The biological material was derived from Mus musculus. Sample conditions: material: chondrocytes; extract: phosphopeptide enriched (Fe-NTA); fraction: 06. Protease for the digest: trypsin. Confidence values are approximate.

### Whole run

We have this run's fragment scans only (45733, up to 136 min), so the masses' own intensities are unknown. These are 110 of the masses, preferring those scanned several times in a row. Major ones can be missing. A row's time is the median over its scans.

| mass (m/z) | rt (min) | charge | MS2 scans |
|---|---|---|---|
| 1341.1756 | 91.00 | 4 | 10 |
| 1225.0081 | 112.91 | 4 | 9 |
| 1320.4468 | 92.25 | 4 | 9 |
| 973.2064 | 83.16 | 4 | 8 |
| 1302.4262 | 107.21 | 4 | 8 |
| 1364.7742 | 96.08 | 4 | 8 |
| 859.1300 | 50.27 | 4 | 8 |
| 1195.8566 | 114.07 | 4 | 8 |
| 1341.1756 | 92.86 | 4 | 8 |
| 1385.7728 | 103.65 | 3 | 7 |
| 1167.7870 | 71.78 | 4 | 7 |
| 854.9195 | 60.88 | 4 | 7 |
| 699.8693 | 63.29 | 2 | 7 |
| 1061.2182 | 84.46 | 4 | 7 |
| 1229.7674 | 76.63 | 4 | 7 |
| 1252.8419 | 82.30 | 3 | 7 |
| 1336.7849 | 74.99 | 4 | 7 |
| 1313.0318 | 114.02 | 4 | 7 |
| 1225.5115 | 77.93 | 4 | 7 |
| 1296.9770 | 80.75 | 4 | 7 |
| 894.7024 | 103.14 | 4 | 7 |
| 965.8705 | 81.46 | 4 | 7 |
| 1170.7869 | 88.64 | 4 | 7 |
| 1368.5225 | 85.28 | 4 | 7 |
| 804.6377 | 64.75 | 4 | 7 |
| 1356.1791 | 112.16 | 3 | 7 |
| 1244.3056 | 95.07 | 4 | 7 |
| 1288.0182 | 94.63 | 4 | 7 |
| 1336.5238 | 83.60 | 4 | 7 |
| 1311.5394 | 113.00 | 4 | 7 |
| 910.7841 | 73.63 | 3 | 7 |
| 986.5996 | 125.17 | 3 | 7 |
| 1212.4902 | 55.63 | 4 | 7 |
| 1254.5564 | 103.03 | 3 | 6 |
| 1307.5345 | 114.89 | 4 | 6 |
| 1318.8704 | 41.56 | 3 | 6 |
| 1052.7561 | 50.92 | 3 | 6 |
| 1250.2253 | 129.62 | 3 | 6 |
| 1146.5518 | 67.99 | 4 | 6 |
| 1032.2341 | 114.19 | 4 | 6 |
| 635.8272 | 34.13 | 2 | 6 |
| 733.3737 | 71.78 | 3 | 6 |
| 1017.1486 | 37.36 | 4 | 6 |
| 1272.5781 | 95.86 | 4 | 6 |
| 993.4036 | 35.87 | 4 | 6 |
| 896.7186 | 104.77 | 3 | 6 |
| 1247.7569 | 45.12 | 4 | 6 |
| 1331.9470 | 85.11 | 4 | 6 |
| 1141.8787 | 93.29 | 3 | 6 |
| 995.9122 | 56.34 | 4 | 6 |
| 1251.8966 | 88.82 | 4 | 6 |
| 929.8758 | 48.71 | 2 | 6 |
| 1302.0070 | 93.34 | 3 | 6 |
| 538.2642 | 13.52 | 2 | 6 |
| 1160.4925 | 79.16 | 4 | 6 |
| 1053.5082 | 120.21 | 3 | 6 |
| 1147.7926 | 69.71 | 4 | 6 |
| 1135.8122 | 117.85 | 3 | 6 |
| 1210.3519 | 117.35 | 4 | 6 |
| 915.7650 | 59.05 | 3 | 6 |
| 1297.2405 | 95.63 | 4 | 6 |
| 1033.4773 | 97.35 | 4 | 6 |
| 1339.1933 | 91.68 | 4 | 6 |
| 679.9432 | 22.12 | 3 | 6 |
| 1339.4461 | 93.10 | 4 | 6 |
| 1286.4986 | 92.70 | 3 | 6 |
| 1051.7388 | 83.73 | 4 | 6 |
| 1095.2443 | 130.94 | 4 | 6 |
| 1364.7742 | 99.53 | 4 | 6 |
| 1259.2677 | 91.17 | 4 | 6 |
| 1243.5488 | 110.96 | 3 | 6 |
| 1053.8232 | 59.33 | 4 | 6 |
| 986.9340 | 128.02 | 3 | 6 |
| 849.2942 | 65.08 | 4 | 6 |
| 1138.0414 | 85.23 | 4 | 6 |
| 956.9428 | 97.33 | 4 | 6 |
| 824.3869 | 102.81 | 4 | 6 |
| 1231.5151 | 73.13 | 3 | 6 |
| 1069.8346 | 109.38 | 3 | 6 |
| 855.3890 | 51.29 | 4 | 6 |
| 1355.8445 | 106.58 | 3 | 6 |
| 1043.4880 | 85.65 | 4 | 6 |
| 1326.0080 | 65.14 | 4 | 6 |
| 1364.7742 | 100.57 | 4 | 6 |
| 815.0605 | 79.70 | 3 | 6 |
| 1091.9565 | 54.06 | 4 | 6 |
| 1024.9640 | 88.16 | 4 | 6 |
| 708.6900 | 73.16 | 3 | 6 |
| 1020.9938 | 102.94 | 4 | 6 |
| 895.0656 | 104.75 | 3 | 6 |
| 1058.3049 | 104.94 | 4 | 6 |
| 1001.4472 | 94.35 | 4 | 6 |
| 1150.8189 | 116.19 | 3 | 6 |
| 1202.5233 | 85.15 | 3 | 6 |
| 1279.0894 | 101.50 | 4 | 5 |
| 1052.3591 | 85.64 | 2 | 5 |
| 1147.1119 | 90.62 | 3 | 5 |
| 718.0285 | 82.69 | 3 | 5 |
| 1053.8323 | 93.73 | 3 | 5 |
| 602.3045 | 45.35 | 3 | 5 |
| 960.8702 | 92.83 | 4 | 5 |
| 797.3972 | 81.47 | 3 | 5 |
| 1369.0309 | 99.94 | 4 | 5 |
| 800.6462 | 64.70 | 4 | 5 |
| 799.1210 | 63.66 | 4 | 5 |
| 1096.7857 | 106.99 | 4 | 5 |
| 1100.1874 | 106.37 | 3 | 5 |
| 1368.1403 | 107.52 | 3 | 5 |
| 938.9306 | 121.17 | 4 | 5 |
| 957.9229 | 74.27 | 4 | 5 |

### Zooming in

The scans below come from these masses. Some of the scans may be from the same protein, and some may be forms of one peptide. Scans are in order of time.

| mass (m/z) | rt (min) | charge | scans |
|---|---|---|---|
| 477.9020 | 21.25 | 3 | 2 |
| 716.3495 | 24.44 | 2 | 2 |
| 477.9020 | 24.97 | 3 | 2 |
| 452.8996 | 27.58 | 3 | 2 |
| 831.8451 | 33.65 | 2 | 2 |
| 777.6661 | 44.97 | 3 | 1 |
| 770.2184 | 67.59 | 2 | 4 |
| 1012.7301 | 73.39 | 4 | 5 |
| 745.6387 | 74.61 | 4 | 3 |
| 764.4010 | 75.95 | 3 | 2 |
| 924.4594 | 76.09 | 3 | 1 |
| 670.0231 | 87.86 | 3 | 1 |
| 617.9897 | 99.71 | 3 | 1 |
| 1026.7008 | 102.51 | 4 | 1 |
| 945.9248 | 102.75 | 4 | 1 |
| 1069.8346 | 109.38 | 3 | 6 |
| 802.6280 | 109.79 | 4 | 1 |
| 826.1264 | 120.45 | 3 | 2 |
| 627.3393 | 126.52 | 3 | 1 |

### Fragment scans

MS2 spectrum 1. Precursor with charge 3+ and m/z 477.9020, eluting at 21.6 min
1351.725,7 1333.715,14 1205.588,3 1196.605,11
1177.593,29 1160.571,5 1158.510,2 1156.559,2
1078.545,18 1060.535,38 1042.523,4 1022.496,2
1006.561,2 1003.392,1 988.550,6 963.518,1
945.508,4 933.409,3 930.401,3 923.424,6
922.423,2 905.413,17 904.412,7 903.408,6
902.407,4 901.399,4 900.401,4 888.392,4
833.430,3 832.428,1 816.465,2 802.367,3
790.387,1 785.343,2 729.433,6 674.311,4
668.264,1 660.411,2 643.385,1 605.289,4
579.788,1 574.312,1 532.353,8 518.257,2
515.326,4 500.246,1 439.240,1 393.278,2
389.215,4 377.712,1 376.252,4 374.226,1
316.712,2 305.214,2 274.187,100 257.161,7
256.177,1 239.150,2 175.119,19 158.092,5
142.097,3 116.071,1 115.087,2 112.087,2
Peptide call: (tmtpro)-ARQS(ph)SEDVR (prob. 0.85); else (tmtpro)-ARQSS(ph)EDVR (prob. 0.15)
Positional isomers that this scan does not fully resolve.
From: Ephrin type-A receptor 2 (Epha2, Q03145)
Annotated peaks, taking the likeliest candidate:
Imm-R-NH3 112.087
y1-NH3 158.092
y1 175.119
y2-H2O 256.177
y2-NH3 257.161
y2 274.187
intact tag 305.214
b1 376.252
y3 389.215
y4-H2O 500.246
b2-NH3 515.326
y4 518.257
b2 532.353
y5 605.289
b3-NH3 643.385
b3 660.411
y6-H3PO4 674.311
b4-H3PO4 729.433
y7-H3PO4 802.367
b5-H3PO4 816.465
b6-H3PO4 945.508
b7-H3PO4 1060.535
b7 1158.510

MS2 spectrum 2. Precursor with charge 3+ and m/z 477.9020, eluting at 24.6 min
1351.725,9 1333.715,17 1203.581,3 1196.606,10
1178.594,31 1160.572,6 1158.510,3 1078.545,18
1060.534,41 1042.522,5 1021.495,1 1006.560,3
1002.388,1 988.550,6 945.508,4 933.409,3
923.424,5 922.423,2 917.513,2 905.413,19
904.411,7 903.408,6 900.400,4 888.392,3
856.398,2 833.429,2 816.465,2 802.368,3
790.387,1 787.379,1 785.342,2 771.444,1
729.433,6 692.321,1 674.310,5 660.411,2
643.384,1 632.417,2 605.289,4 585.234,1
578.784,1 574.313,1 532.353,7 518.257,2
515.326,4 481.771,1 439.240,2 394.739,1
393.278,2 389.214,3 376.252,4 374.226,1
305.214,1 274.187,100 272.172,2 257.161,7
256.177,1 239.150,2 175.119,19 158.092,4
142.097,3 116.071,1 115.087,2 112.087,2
Same precursor as scan 1, but 3 min later. Shared peaks include that scan's b2, b3, b7, y1, y2, y3, y4 and y5.
Peptide call: (tmtpro)-ARQS(ph)SEDVR (prob. 0.90); else (tmtpro)-ARQSS(ph)EDVR (prob. 0.10)
Positional isomers that this scan does not fully resolve.
From: Ephrin type-A receptor 2 (Epha2, Q03145)
Annotated peaks, taking the likeliest candidate:
Imm-R-NH3 112.087
y1-NH3 158.092
y1 175.119
y2-H2O 256.177
y2-NH3 257.161
y2 274.187
intact tag 305.214
b1 376.252
y3 389.214
b2-NH3 515.326
y4 518.257
b2 532.353
y5 605.289
a3 632.417
b3-NH3 643.384
b3 660.411
y6-H3PO4 674.310
b4-H3PO4 729.433
y7-H3PO4 802.368
b5-H3PO4 816.465
b6-H3PO4 945.508
b7-H3PO4 1060.534
b7 1158.510

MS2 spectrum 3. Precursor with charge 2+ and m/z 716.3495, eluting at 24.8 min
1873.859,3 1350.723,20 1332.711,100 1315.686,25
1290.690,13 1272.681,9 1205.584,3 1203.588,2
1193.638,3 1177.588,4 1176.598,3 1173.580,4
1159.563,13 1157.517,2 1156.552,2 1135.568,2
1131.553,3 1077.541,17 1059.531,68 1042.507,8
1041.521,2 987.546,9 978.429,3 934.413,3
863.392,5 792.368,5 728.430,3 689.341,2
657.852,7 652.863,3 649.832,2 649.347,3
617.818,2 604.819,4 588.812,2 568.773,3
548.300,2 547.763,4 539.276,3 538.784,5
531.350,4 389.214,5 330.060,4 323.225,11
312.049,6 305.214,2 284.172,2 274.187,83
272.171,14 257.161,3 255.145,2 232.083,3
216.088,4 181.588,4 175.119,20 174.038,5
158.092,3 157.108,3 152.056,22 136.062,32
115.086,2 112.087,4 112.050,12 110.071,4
Peptide call: (tmtpro)-ARQSS(ph)EDVR (prob. 0.45); else (tmtpro)-ARQS(ph)SEDVR (prob. 0.45)
Positional isomers that this scan does not fully resolve.
From: Ephrin type-A receptor 2 (Epha2, Q03145)
Annotated peaks, taking the likeliest candidate:
Imm-R-NH3 112.087
y1-H2O 157.108
y1-NH3 158.092
y1 175.119
y2-NH3 257.161
y2 274.187
intact tag 305.214
y3 389.214

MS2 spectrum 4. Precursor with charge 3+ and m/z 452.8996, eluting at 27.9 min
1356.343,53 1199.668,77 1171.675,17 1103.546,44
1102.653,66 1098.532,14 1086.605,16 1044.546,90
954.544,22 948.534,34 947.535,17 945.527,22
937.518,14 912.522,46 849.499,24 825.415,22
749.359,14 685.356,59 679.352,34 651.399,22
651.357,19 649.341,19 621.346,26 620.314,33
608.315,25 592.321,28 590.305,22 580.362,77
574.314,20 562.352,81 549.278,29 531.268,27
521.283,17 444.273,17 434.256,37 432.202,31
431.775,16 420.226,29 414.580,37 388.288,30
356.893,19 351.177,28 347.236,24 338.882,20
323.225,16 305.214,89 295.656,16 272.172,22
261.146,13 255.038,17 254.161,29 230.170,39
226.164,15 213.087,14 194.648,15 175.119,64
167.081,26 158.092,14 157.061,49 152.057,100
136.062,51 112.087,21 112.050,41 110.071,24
Peptide call: no confident match

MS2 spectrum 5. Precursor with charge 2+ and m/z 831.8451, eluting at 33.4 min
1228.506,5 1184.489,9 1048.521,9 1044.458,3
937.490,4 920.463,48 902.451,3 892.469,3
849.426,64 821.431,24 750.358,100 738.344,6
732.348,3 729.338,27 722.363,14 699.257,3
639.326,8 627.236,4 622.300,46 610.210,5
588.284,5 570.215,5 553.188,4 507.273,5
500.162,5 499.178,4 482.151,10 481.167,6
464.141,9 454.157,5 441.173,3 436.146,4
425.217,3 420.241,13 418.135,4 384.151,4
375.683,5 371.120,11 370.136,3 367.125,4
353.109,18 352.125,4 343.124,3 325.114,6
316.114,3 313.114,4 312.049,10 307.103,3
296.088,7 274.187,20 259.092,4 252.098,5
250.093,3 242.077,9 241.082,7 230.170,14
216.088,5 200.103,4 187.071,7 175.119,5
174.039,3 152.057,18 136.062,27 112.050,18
Peptide call: no reliable match

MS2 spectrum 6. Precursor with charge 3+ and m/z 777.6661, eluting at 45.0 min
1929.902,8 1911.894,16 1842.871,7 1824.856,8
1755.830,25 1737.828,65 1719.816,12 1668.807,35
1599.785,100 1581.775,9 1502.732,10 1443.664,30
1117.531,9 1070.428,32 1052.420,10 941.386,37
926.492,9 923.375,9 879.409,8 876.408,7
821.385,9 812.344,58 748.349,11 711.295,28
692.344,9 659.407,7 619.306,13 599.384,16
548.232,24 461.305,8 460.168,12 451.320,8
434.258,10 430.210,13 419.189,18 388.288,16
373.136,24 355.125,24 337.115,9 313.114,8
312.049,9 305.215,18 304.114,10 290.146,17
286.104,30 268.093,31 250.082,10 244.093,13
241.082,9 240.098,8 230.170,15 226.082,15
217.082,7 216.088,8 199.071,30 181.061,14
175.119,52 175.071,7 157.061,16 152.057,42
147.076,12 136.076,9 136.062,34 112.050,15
Peptide call: (ac)-SSSSSSS(ph)PK(tmtpro)EETYEEDR (prob. 0.50); else (ac)-SSSS(ph)SSSPK(tmtpro)EETYEEDR (prob. 0.20); else (ac)-SSSSS(ph)SSPK(tmtpro)EETYEEDR (prob. 0.15); else (ac)-SSSSSS(ph)SPK(tmtpro)EETYEEDR (prob. 0.10)
Positional isomers that this scan does not fully resolve.
From: RRM domain-containing protein (Hnrnpll, Q3UXJ3)
Annotated peaks, taking the likeliest candidate:
Imm-Y 136.076
int SS-CO 147.076
int SS-H2O 157.061
int SS 175.071
y1 175.119
b2-H2O 199.071
b2 217.082
b3-H2O 286.104
y2 290.146
b3 304.114
intact tag 305.215
b4-H2O 373.136
y3 419.189
b5-H2O 460.168
y4 548.232
int PK(tmtpro)E 659.407
y5 711.295
y6 812.344
y7-H2O 923.375
y7 941.386
y8-H2O 1052.420
y8 1070.428
y9 1502.732
y10-H2O 1581.775
y10 1599.785
y11-H3PO4 1668.807
y12-H3PO4 1755.830
y13-H3PO4 1842.871
y14-H3PO4 1929.902

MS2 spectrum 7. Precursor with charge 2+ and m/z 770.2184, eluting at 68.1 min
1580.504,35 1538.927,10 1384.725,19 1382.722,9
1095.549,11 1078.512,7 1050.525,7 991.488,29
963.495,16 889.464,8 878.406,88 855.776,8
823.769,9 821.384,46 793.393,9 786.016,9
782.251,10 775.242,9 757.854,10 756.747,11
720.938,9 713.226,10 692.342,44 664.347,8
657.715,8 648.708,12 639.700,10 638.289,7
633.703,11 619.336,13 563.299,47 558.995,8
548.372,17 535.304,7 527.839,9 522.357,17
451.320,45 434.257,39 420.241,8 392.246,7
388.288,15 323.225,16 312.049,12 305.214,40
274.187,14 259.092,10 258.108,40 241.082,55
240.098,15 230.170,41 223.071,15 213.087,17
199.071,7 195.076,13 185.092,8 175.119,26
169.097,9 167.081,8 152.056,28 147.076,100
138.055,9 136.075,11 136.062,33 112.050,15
Peptide call: not identified

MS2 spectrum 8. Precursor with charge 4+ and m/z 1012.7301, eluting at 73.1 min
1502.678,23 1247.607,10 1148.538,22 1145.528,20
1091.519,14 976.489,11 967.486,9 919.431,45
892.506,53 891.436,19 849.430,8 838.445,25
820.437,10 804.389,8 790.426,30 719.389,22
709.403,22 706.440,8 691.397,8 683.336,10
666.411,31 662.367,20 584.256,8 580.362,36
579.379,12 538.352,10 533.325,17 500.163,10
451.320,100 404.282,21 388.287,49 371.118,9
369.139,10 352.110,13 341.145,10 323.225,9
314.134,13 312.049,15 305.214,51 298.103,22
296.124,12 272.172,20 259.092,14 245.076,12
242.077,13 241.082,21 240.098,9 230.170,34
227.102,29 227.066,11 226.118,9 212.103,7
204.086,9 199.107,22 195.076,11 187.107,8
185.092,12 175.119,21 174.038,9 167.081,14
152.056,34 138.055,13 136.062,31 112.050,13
Peptide call: (tmtpro)-VEEGAEGDGVASNTQVQASALS(ph)PTPSEC(cam)PESQK(tmtpro) (prob. 0.40); else (tmtpro)-VEEGAEGDGVASNTQVQASALSPT(ph)PSEC(cam)PESQK(tmtpro) (prob. 0.15); else (tmtpro)-VEEGAEGDGVAS(ph)NTQVQASALSPTPSEC(cam)PESQK(tmtpro) (prob. 0.15); else (tmtpro)-VEEGAEGDGVASNTQVQAS(ph)ALSPTPSEC(cam)PESQK(tmtpro) (prob. 0.10)
Positional isomers that this scan does not fully resolve.
From: Opioid growth factor receptor (Ogfr, Q99PG2)
Annotated peaks, taking the likeliest candidate:
int PSE-H2O 296.124
intact tag 305.214
int PSE 314.134
b1 404.282
y1 451.320
b2 533.325
y2 579.379
b3 662.367
y3 666.411
y9(2+) 683.336
a4 691.397
b4 719.389
b5 790.426
y5 892.506
b7 976.489
b8 1091.519
b9 1148.538
b10 1247.607

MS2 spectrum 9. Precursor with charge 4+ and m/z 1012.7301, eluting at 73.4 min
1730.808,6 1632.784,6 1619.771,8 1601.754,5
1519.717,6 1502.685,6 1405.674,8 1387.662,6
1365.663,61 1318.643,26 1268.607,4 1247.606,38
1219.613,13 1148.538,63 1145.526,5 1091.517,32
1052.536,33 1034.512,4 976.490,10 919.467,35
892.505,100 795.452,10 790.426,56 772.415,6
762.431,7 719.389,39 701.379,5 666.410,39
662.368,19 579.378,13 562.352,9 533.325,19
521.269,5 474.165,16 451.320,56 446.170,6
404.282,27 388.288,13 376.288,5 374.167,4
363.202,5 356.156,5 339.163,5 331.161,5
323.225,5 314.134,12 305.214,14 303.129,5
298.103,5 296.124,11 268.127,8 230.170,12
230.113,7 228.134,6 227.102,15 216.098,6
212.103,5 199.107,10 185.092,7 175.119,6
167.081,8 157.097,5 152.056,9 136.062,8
Peptide call: (tmtpro)-VEEGAEGDGVASNTQVQASALS(ph)PTPSEC(cam)PESQK(tmtpro) (prob. 0.65); else (tmtpro)-VEEGAEGDGVASNTQVQASALSPT(ph)PSEC(cam)PESQK(tmtpro) (prob. 0.20); else (tmtpro)-VEEGAEGDGVASNTQVQAS(ph)ALSPTPSEC(cam)PESQK(tmtpro) (prob. 0.05); else (tmtpro)-VEEGAEGDGVASNT(ph)QVQASALSPTPSEC(cam)PESQK(tmtpro) (prob. 0.05)
Positional isomers that this scan does not fully resolve.
From: Opioid growth factor receptor (Ogfr, Q99PG2)
Annotated peaks, taking the likeliest candidate:
int GV 157.097
int PS-H2O 167.081
int PS 185.092
int PT 199.107
int TQ-H2O 212.103
int NT 216.098
int PE 227.102
int QV 228.134
int TQ 230.113
int PSE-H2O 296.124
int SNT 303.129
intact tag 305.214
int PSE 314.134
int ASNT 374.167
a1 376.288
b1 404.282
y1 451.320
int PSEC(cam) 474.165
b2 533.325
y2-NH3 562.352
y2 579.378
b3 662.368
y3 666.410
b4-H2O 701.379
b4 719.389
a5 762.431
b5-H2O 772.415
b5 790.426
y4 795.452
y5 892.505
b6 919.467
b7 976.490
y6 1052.536
b8 1091.517
b9 1148.538
a10 1219.613
b10 1247.606
y8 1268.607
b11 1318.643
y9 1365.663
b12-H2O 1387.662
b12 1405.674
b13-NH3 1502.685
b13 1519.717
y12-H3PO4 1632.784
b15-H2O 1730.808

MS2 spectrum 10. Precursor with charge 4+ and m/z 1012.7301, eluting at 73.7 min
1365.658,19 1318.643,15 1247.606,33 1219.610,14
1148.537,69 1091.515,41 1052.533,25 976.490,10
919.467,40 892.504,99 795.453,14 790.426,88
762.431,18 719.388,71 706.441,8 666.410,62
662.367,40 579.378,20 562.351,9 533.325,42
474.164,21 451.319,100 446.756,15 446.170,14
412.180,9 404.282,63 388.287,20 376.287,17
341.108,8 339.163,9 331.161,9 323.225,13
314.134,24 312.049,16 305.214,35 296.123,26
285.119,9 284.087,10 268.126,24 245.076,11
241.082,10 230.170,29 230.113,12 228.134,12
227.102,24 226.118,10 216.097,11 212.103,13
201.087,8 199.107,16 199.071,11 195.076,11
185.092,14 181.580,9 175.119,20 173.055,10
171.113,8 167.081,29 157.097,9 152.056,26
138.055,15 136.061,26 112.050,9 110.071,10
Peptide call: (tmtpro)-VEEGAEGDGVASNTQVQASALS(ph)PTPSEC(cam)PESQK(tmtpro) (prob. 0.45); else (tmtpro)-VEEGAEGDGVASNTQVQASALSPT(ph)PSEC(cam)PESQK(tmtpro) (prob. 0.20); else (tmtpro)-VEEGAEGDGVASNTQVQAS(ph)ALSPTPSEC(cam)PESQK(tmtpro) (prob. 0.10); else (tmtpro)-VEEGAEGDGVAS(ph)NTQVQASALSPTPSEC(cam)PESQK(tmtpro) (prob. 0.10)
Positional isomers that this scan does not fully resolve.
From: Opioid growth factor receptor (Ogfr, Q99PG2)
Annotated peaks, taking the likeliest candidate:
int GV 157.097
int PS-H2O 167.081
int VA 171.113
int GD 173.055
int PS 185.092
int PT 199.107
int AE 201.087
int TQ-H2O 212.103
int NT 216.097
int PE 227.102
int QV 228.134
int TQ 230.113
int PSE-H2O 296.123
intact tag 305.214
int PSE 314.134
a1 376.287
b1 404.282
y5(2+) 446.756
y1 451.319
int PSEC(cam) 474.164
b2 533.325
y2-NH3 562.351
y2 579.378
b3 662.367
y3 666.410
b4 719.388
a5 762.431
b5 790.426
y4 795.453
y5 892.504
b6 919.467
b7 976.490
y6 1052.533
b8 1091.515
b9 1148.537
a10 1219.610
b10 1247.606
b11 1318.643
y9 1365.658

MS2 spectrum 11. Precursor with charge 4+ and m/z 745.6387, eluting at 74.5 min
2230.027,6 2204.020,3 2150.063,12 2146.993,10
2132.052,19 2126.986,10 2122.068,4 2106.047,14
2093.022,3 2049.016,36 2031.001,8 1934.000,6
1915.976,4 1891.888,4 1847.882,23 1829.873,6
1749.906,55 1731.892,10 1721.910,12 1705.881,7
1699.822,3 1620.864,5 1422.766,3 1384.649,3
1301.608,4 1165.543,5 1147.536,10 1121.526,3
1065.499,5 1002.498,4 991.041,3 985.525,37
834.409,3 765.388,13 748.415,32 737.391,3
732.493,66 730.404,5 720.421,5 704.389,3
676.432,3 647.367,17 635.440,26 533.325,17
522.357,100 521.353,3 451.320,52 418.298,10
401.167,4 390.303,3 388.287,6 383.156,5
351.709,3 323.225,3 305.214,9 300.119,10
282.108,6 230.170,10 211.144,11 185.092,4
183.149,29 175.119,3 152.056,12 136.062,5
Peptide call: (tmtpro)-LDNTPAS(ph)PPRSPTEPSDTPIAK(tmtpro) (prob. 0.80); else (tmtpro)-LDNTPASPPRS(ph)PTEPSDTPIAK(tmtpro) (prob. 0.10); else (tmtpro)-LDNTPASPPRSPT(ph)EPSDTPIAK(tmtpro) (prob. 0.10)
Positional isomers that this scan does not fully resolve.
From: Transforming acidic coiled-coil-containing protein 2 (Tacc2, Q9JJG0)
Annotated peaks, taking the likeliest candidate:
int PI-CO 183.149
int SP 185.092
int PI 211.144
int PSD-H2O 282.108
int PSD 300.119
intact tag 305.214
a1 390.303
int PSDT 401.167
b1 418.298
y1 451.320
y2 522.357
b2 533.325
y3 635.440
b3 647.367
a4 720.421
y11(2+) 730.404
y4 732.493
b4 748.415
b7-H3PO4 985.525
b7-H2O 1065.499
b11-H3PO4 1422.766
b13-H3PO4 1620.864
b14-H3PO4 1749.906
b14-H2O 1829.873
b14 1847.882
b16-H3PO4 1934.000
b17-H3PO4 2049.016
b17 2146.993
b18-H3PO4 2150.063
b18-H2O 2230.027

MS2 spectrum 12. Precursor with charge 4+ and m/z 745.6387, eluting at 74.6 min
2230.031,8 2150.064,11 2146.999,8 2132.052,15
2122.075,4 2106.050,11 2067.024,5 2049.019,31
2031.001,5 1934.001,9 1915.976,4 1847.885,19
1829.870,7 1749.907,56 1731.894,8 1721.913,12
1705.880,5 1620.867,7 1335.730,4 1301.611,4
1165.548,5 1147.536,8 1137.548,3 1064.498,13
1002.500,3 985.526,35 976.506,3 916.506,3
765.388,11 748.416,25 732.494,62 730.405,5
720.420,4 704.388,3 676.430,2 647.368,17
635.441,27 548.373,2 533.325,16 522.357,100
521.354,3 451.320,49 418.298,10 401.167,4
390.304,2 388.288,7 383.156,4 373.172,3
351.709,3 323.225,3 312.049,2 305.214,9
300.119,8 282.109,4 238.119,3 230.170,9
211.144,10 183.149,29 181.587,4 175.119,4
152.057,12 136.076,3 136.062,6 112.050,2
Peptide call: (tmtpro)-LDNTPAS(ph)PPRSPTEPSDTPIAK(tmtpro) (prob. 0.75); else (tmtpro)-LDNTPASPPRSPT(ph)EPSDTPIAK(tmtpro) (prob. 0.10); else (tmtpro)-LDNTPASPPRS(ph)PTEPSDTPIAK(tmtpro) (prob. 0.05)
Positional isomers that this scan does not fully resolve.
From: Transforming acidic coiled-coil-containing protein 2 (Tacc2, Q9JJG0)
Annotated peaks, taking the likeliest candidate:
int PI-CO 183.149
int PI 211.144
int PSD-H2O 282.109
int PSD 300.119
intact tag 305.214
a1 390.304
int PSDT 401.167
b1 418.298
y1 451.320
y2 522.357
b2 533.325
y3 635.441
b3 647.368
a4 720.420
y11(2+) 730.405
y4 732.494
b4 748.416
b6 916.506
b7-H3PO4 985.526
b10-H3PO4 1335.730
b13-H3PO4 1620.867
b14-H3PO4 1749.907
b14-H2O 1829.870
b14 1847.885
b16-H3PO4 1934.001
b17-H3PO4 2049.019
b17 2146.999
b18-H3PO4 2150.064
b18-H2O 2230.031

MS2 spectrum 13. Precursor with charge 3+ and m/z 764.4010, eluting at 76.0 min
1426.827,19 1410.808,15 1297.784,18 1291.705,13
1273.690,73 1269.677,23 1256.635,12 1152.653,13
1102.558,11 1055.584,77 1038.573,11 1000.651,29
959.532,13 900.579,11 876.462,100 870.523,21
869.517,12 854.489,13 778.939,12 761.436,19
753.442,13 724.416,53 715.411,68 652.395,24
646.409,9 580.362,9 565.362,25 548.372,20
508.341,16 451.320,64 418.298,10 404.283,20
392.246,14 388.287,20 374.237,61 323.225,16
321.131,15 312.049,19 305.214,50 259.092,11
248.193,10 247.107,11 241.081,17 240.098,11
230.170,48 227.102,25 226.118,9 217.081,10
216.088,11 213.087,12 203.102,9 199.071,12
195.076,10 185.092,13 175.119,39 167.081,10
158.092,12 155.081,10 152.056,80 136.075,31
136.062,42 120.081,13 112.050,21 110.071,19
Peptide call: (tmtpro)-VLEDDPEATYTTSGGK(tmtpro) (prob. 0.99)
From: Ephrin type-A receptor 2 (Epha2, Q03145)
Annotated peaks:
Imm-Y 136.075
intact tag 305.214
b1 404.283
y1 451.320
y2 508.341
y3 565.362
b3 646.409
y4 652.395
y5 753.442
b4 761.436
y6 854.489
b5 876.462
b7 1102.558
b9-H2O 1256.635

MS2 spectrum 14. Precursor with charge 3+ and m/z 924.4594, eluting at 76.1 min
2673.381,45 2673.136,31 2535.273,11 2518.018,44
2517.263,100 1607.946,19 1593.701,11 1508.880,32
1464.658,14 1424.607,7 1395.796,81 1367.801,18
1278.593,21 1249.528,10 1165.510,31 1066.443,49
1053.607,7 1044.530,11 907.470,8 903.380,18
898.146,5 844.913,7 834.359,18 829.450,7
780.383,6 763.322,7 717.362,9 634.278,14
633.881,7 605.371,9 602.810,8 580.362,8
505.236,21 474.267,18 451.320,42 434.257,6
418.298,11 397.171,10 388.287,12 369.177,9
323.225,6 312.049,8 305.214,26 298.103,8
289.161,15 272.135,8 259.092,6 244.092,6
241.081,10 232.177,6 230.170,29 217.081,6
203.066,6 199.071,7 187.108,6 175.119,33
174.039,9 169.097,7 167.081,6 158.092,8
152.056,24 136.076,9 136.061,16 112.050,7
Peptide call: (tmtpro)-LK(tmtpro)TEEGEIVYS(ph)AEESENR (prob. 0.99)
From: RRM domain-containing protein (Hnrnpll, Q3UXJ3)
Annotated peaks:
Imm-Y 136.076
y1-NH3 158.092
y1 175.119
int ES-H2O 199.071
int ES 217.081
int EE-H2O 241.081
int EN 244.092
int EE 259.092
y2-NH3 272.135
y2 289.161
intact tag 305.214
b1 418.298
y4 505.236
b5(2+) 605.371
b6(2+) 633.881
y5 634.278
y6 763.322
y7 834.359
y8-H3PO4 903.380
y9-H3PO4 1066.443
y10-H3PO4 1165.510
y11-H3PO4 1278.593
a7 1367.801
b7 1395.796
y13-H3PO4 1464.658
b8 1508.880
y14-H3PO4 1593.701
b9 1607.946

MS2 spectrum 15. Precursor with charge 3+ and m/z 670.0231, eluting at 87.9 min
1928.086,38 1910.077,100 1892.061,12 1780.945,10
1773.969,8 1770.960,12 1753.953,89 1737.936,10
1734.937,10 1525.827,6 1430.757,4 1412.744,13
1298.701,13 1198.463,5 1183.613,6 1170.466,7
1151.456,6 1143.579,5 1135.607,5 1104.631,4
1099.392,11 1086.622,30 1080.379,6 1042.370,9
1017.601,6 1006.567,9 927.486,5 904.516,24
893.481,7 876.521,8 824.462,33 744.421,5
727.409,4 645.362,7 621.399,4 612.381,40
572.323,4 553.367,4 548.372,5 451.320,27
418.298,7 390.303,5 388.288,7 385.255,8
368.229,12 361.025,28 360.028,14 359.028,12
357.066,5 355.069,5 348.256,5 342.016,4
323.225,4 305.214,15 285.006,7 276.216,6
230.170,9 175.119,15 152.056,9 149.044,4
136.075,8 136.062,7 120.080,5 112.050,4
Peptide call: (tmtpro)-RSNLELS(ph)PDNLPLR (prob. 0.99)
From: Lysine-specific histone demethylase 1B (Kdm1b, Q8CIG3)
Annotated peaks:
y1 175.119
intact tag 305.214
y3-NH3 368.229
y3 385.255
y5 612.381
b3-NH3 645.362
y6 727.409
y7 824.462
a5 876.521
y8-H3PO4 893.481
b5 904.516
y9-H3PO4 1006.567
b6 1017.601
b7-H3PO4 1086.622
y10-H3PO4 1135.607
b9-H3PO4 1298.701
b10-H3PO4 1412.744
b11-H3PO4 1525.827

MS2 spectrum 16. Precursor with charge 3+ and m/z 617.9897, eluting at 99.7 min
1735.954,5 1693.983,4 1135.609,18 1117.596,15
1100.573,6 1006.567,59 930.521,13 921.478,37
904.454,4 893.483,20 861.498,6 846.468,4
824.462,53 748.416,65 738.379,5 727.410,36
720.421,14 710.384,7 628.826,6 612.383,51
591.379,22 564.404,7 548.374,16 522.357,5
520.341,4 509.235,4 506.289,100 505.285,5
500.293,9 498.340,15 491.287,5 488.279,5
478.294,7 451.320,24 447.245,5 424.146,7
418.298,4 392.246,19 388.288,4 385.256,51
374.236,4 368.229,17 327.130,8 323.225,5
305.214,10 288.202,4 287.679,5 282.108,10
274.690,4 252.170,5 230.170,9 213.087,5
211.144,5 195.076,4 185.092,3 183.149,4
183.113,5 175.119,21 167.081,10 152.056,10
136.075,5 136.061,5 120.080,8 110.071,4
Relative to scan 15, the neutral mass is about 156.10 Da lighter. Shared peaks include that scan's y1, y3, y5, y6 and y7. Moved by the same mass: scan 15's b5 to 748.416 (b4 here), b6 to 861.498 (b5 here).
Peptide call: (tmtpro)-SNLELS(ph)PDNLPLR (prob. 0.99)
From: Lysine-specific histone demethylase 1B (Kdm1b, Q8CIG3)
Annotated peaks:
y1 175.119
int LP-CO 183.149
int PD-CO 185.092
int LP 211.144
int PD 213.087
y2 288.202
intact tag 305.214
int PDN 327.130
y3-NH3 368.229
y3 385.256
b1 392.246
y8-H3PO4(2+) 447.245
a2 478.294
b2-H2O 488.279
y4 498.340
b2 506.289
a3 591.379
y5 612.383
y6-NH3 710.384
a4 720.421
y6 727.410
b4 748.416
y7 824.462
b5 861.498
y8-H3PO4 893.483
b6-H3PO4 930.521
y9-H3PO4 1006.567
y10-H3PO4 1135.609

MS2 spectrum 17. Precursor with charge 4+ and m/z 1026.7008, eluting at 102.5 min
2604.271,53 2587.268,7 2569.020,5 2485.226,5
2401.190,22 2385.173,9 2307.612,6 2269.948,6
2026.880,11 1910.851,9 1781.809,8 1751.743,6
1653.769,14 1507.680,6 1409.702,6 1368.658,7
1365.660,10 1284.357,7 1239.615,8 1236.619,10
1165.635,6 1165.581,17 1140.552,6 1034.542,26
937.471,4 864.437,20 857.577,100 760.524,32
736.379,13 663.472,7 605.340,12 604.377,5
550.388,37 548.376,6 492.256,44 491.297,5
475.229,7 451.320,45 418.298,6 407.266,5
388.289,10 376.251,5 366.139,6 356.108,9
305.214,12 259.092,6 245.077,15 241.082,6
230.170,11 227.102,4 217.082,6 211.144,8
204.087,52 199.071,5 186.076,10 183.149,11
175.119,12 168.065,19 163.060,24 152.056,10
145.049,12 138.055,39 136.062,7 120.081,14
Peptide call: (tmtpro)-AMN(HexNAc2Hex8)TSQVEAMGIQMLPGYR (prob. 0.90)
From: Procollagen galactosyltransferase 1 (Colgalt1, Q8K297)
Annotated peaks:
oxonium HexNAc fragment 138.055
oxonium HexNAc-2H2O 168.065
y1 175.119
int LP-CO 183.149
oxonium HexNAc-H2O 186.076
oxonium HexNAc 204.087
int LP 211.144
intact tag 305.214
oxonium HexHexNAc 366.139
b1 376.251
y4-NH3 475.229
y4 492.256
y5 605.340
y6 736.379
y7 864.437
b6 937.471
y9 1034.542
b8 1165.581
b9 1236.619
y12 1365.660
Y0 2401.190
Y1 2604.271

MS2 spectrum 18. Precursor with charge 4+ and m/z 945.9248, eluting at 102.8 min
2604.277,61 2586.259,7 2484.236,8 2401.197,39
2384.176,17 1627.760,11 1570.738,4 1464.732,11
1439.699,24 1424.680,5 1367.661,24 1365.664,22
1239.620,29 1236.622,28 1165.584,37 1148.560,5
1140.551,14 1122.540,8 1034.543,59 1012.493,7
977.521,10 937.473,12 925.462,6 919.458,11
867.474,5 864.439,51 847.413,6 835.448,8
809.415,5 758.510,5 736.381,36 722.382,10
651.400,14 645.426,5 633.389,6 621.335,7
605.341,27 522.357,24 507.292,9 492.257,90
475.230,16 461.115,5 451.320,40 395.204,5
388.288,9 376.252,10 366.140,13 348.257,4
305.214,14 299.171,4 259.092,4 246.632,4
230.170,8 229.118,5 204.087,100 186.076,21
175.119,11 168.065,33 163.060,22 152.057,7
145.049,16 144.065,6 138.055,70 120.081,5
Peptide call: (tmtpro)-AMN(HexNAc2Hex6)TSQVEAMGIQMLPGYR as its M+1 isotope (prob. 0.90)
From: Procollagen galactosyltransferase 1 (Colgalt1, Q8K297)
Annotated peaks:
oxonium HexNAc fragment 138.055
oxonium HexNAc fragment 144.065
oxonium HexNAc-2H2O 168.065
y1 175.119
oxonium HexNAc-H2O 186.076
oxonium HexNAc 204.087
int VE 229.118
y4(2+) 246.632
int GIQ 299.171
intact tag 305.214
a1 348.257
oxonium HexHexNAc 366.140
b1 376.252
y3 395.204
y4-NH3 475.230
y4 492.257
b2 507.292
y5 605.341
b3 621.335
b4 722.382
y6 736.381
b5 809.415
y7-NH3 847.413
y7 864.439
b6-H2O 919.458
b6 937.473
y8 977.521
y9 1034.543
b8-NH3 1148.560
b8 1165.584
b9 1236.622
y12 1365.664
b10 1367.661
b11 1424.680
y13 1464.732
Y0 2401.197
Y1 2604.277

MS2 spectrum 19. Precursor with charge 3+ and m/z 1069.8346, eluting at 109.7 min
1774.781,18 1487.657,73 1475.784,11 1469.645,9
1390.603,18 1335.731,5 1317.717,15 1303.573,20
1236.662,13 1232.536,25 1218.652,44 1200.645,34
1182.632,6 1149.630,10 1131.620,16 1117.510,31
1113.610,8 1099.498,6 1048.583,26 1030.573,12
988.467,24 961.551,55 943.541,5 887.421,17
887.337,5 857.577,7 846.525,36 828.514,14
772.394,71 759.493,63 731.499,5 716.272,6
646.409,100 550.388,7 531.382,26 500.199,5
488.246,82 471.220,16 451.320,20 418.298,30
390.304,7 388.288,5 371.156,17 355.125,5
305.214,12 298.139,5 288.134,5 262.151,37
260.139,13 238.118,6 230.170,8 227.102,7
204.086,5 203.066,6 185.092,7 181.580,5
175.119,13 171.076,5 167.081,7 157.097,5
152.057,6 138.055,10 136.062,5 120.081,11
Peptide call: (tmtpro)-LLDLSDSTSVAS(ph)FPSADETDGNLPESR (prob. 0.99)
From: Rho-associated protein kinase 1 (Rock1, P70335)
Annotated peaks:
Imm-F 120.081
int PS-CO 157.097
int PS-H2O 167.081
y1 175.119
int PS 185.092
int SD 203.066
int PE 227.102
y2 262.151
intact tag 305.214
int PSAD 371.156
a1 390.304
b1 418.298
y4-NH3 471.220
y4 488.246
int PSADE 500.199
b2 531.382
b3 646.409
a4 731.499
b4 759.493
y7 772.394
b5-H2O 828.514
b5 846.525
y8 887.421
b6-H2O 943.541
b6 961.551
y9 988.467
b7-H2O 1030.573
b7 1048.583
y10-H2O 1099.498
y10 1117.510
b8-H2O 1131.620
b8 1149.630
b9-H2O 1218.652
y11 1232.536
b9 1236.662
y12 1303.573
b10-H2O 1317.717
b10 1335.731
y13 1390.603
y14-H2O 1469.645
b12-H3PO4 1475.784
y14 1487.657
y17-H3PO4 1774.781

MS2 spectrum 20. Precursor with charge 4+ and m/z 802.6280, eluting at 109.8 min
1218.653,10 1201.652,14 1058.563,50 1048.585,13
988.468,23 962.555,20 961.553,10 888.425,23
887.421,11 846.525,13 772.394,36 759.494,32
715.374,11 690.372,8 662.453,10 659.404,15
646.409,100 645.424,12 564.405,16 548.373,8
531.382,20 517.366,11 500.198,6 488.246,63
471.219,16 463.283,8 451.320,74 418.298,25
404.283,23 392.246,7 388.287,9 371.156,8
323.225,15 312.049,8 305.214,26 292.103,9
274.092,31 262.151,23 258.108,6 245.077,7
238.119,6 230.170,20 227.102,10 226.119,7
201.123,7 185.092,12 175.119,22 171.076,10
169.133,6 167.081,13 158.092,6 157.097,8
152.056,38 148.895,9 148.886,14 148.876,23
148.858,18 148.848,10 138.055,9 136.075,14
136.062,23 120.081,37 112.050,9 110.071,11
Peptide call: (tmtpro)-LLDLSDSTS(ph)VASFPSADETDGNLPESR (prob. 0.30); else (tmtpro)-LLDLSDSTSVAS(ph)FPSADETDGNLPESR (prob. 0.20); else (tmtpro)-LLDLSDSTSVASFPS(ph)ADETDGNLPESR (prob. 0.20); else (tmtpro)-LLDLSDST(ph)SVASFPSADETDGNLPESR (prob. 0.20)
Positional isomers that this scan does not fully resolve.
From: Rho-associated protein kinase 1 (Rock1, P70335)
Annotated peaks, taking the likeliest candidate:
Imm-F 120.081
y1-NH3 158.092
y1 175.119
y2 262.151
intact tag 305.214
int PSAD 371.156
b1 418.298
y4-NH3 471.219
y4 488.246
int PSADE 500.198
b2 531.382
b3 646.409
y6 715.374
b4 759.494
y7 772.394
b5 846.525
y8 887.421
b6 961.553
y9 988.468
b7 1048.585
b9-H3PO4 1218.653

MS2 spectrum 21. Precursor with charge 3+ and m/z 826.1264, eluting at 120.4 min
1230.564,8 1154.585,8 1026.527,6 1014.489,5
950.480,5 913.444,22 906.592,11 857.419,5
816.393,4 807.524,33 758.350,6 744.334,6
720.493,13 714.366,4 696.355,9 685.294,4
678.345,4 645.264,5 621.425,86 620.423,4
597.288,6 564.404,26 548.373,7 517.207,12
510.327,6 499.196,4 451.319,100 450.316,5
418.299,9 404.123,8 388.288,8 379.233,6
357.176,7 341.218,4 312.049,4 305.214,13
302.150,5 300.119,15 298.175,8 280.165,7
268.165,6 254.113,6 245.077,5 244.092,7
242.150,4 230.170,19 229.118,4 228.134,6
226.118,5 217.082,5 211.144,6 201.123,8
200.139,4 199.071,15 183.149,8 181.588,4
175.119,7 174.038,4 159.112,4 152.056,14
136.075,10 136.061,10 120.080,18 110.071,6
Peptide call: DTTPLSVLC(cam)GADIQVVSVGIK(tmtpro) (prob. 0.90)
From: Collagen alpha-1(VI) chain (Col6a1, Q04857)
Annotated peaks:
int PL-CO 183.149
b2-H2O 199.071
int QV-CO 200.139
int LS 201.123
int PL 211.144
b2 217.082
int QV 228.134
int DI 229.118
int IQ 242.150
int GAD 244.092
int PLS-H2O 280.165
int PLS 298.175
b3-H2O 300.119
intact tag 305.214
int IQV 341.218
int DIQ 357.176
int C(cam)GAD 404.123
y1 451.319
int PLSVL 510.327
y2 564.404
b6-H2O 597.288
y3 621.425
b7-H2O 696.355
b7 714.366
y4 720.493
y5 807.524
y6 906.592
b12 1230.564

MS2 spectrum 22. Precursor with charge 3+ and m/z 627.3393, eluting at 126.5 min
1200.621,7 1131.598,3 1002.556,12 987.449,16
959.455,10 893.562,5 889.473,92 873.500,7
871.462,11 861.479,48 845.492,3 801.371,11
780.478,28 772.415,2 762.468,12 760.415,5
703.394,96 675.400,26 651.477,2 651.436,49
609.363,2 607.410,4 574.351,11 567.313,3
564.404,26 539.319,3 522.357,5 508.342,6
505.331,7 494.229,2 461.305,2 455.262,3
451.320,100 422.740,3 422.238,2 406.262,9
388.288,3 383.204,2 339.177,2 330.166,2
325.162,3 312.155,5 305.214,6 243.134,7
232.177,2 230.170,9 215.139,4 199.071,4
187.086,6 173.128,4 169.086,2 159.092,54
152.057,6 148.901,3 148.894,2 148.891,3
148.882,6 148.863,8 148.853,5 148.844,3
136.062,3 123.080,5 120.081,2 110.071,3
Peptide call: (tmtpro)-TVS(ph)EWLESIK(tmtpro) (prob. 0.99)
From: Ephrin type-A receptor 2 (Epha2, Q03145)
Annotated peaks:
Imm-W 159.092
int LE-CO 215.139
int LE 243.134
intact tag 305.214
int LES-H2O 312.155
int LES 330.166
b1 406.262
y1 451.320
b2 505.331
y2 564.404
b3-H3PO4 574.351
y3 651.436
b4-H3PO4 703.394
y4-H2O 762.468
y4 780.478
b4 801.371
b5-H3PO4 889.473
y5 893.562
a5 959.455
b5 987.449
b6-H3PO4 1002.556
b7-H3PO4 1131.598

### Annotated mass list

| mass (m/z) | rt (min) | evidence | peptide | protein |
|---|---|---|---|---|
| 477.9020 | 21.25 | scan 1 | (tmtpro)-ARQS(ph)SEDVR (site uncertain) | Epha2 |
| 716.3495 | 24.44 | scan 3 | (tmtpro)-ARQSS(ph)EDVR (site uncertain) | Epha2 |
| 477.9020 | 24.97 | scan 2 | (tmtpro)-ARQS(ph)SEDVR (site uncertain) | Epha2 |
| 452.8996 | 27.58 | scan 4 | unassigned | - |
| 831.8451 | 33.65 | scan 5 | unassigned | - |
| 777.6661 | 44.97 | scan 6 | (ac)-SSSSSSS(ph)PK(tmtpro)EETYEEDR (site uncertain) | Hnrnpll |
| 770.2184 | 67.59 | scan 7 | unassigned | - |
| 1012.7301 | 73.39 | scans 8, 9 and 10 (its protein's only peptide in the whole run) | (tmtpro)-VEEGAEGDGVASNTQVQASALS(ph)PTPSEC(cam)PESQK(tmtpro) (site uncertain) | Ogfr (rests on one peptide) |
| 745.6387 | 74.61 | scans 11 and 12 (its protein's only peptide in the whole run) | (tmtpro)-LDNTPAS(ph)PPRSPTEPSDTPIAK(tmtpro) (site uncertain) | Tacc2 (rests on one peptide) |
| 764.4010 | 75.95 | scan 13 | (tmtpro)-VLEDDPEATYTTSGGK(tmtpro) | Epha2 |
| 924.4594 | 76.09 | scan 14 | (tmtpro)-LK(tmtpro)TEEGEIVYS(ph)AEESENR | Hnrnpll |
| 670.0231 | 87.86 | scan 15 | (tmtpro)-RSNLELS(ph)PDNLPLR | Kdm1b |
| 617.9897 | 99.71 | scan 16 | (tmtpro)-SNLELS(ph)PDNLPLR | Kdm1b |
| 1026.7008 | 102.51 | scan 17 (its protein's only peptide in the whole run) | (tmtpro)-AMN(HexNAc2Hex8)TSQVEAMGIQMLPGYR | Colgalt1 (rests on one peptide) |
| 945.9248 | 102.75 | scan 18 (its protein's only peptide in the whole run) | (tmtpro)-AMN(HexNAc2Hex6)TSQVEAMGIQMLPGYR as its M+1 isotope | Colgalt1 (rests on one peptide) |
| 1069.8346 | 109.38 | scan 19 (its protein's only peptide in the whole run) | (tmtpro)-LLDLSDSTSVAS(ph)FPSADETDGNLPESR | Rock1 (rests on one peptide) |
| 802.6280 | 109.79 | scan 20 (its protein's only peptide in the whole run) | (tmtpro)-LLDLSDSTS(ph)VASFPSADETDGNLPESR (site uncertain) | Rock1 (rests on one peptide) |
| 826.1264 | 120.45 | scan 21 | DTTPLSVLC(cam)GADIQVVSVGIK(tmtpro) | Col6a1 |
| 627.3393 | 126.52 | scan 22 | (tmtpro)-TVS(ph)EWLESIK(tmtpro) | Epha2 |

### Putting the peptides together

- Scans 1, 2, 3, 13 and 22: 3 peptides of Ephrin type-A receptor 2 (Epha2, Q03145). These scans cover residues 568-576, 764-779 and 909-918 of its 977 residues.
- Scans 6 and 14: 2 peptides of RRM domain-containing protein (Hnrnpll, Q3UXJ3). These scans cover residues 94-110 and 119-136 of its 244 residues.
- Scans 15 and 16: 2 peptides of Lysine-specific histone demethylase 1B (Kdm1b, Q8CIG3). These scans cover residues 11-24 of its 826 residues.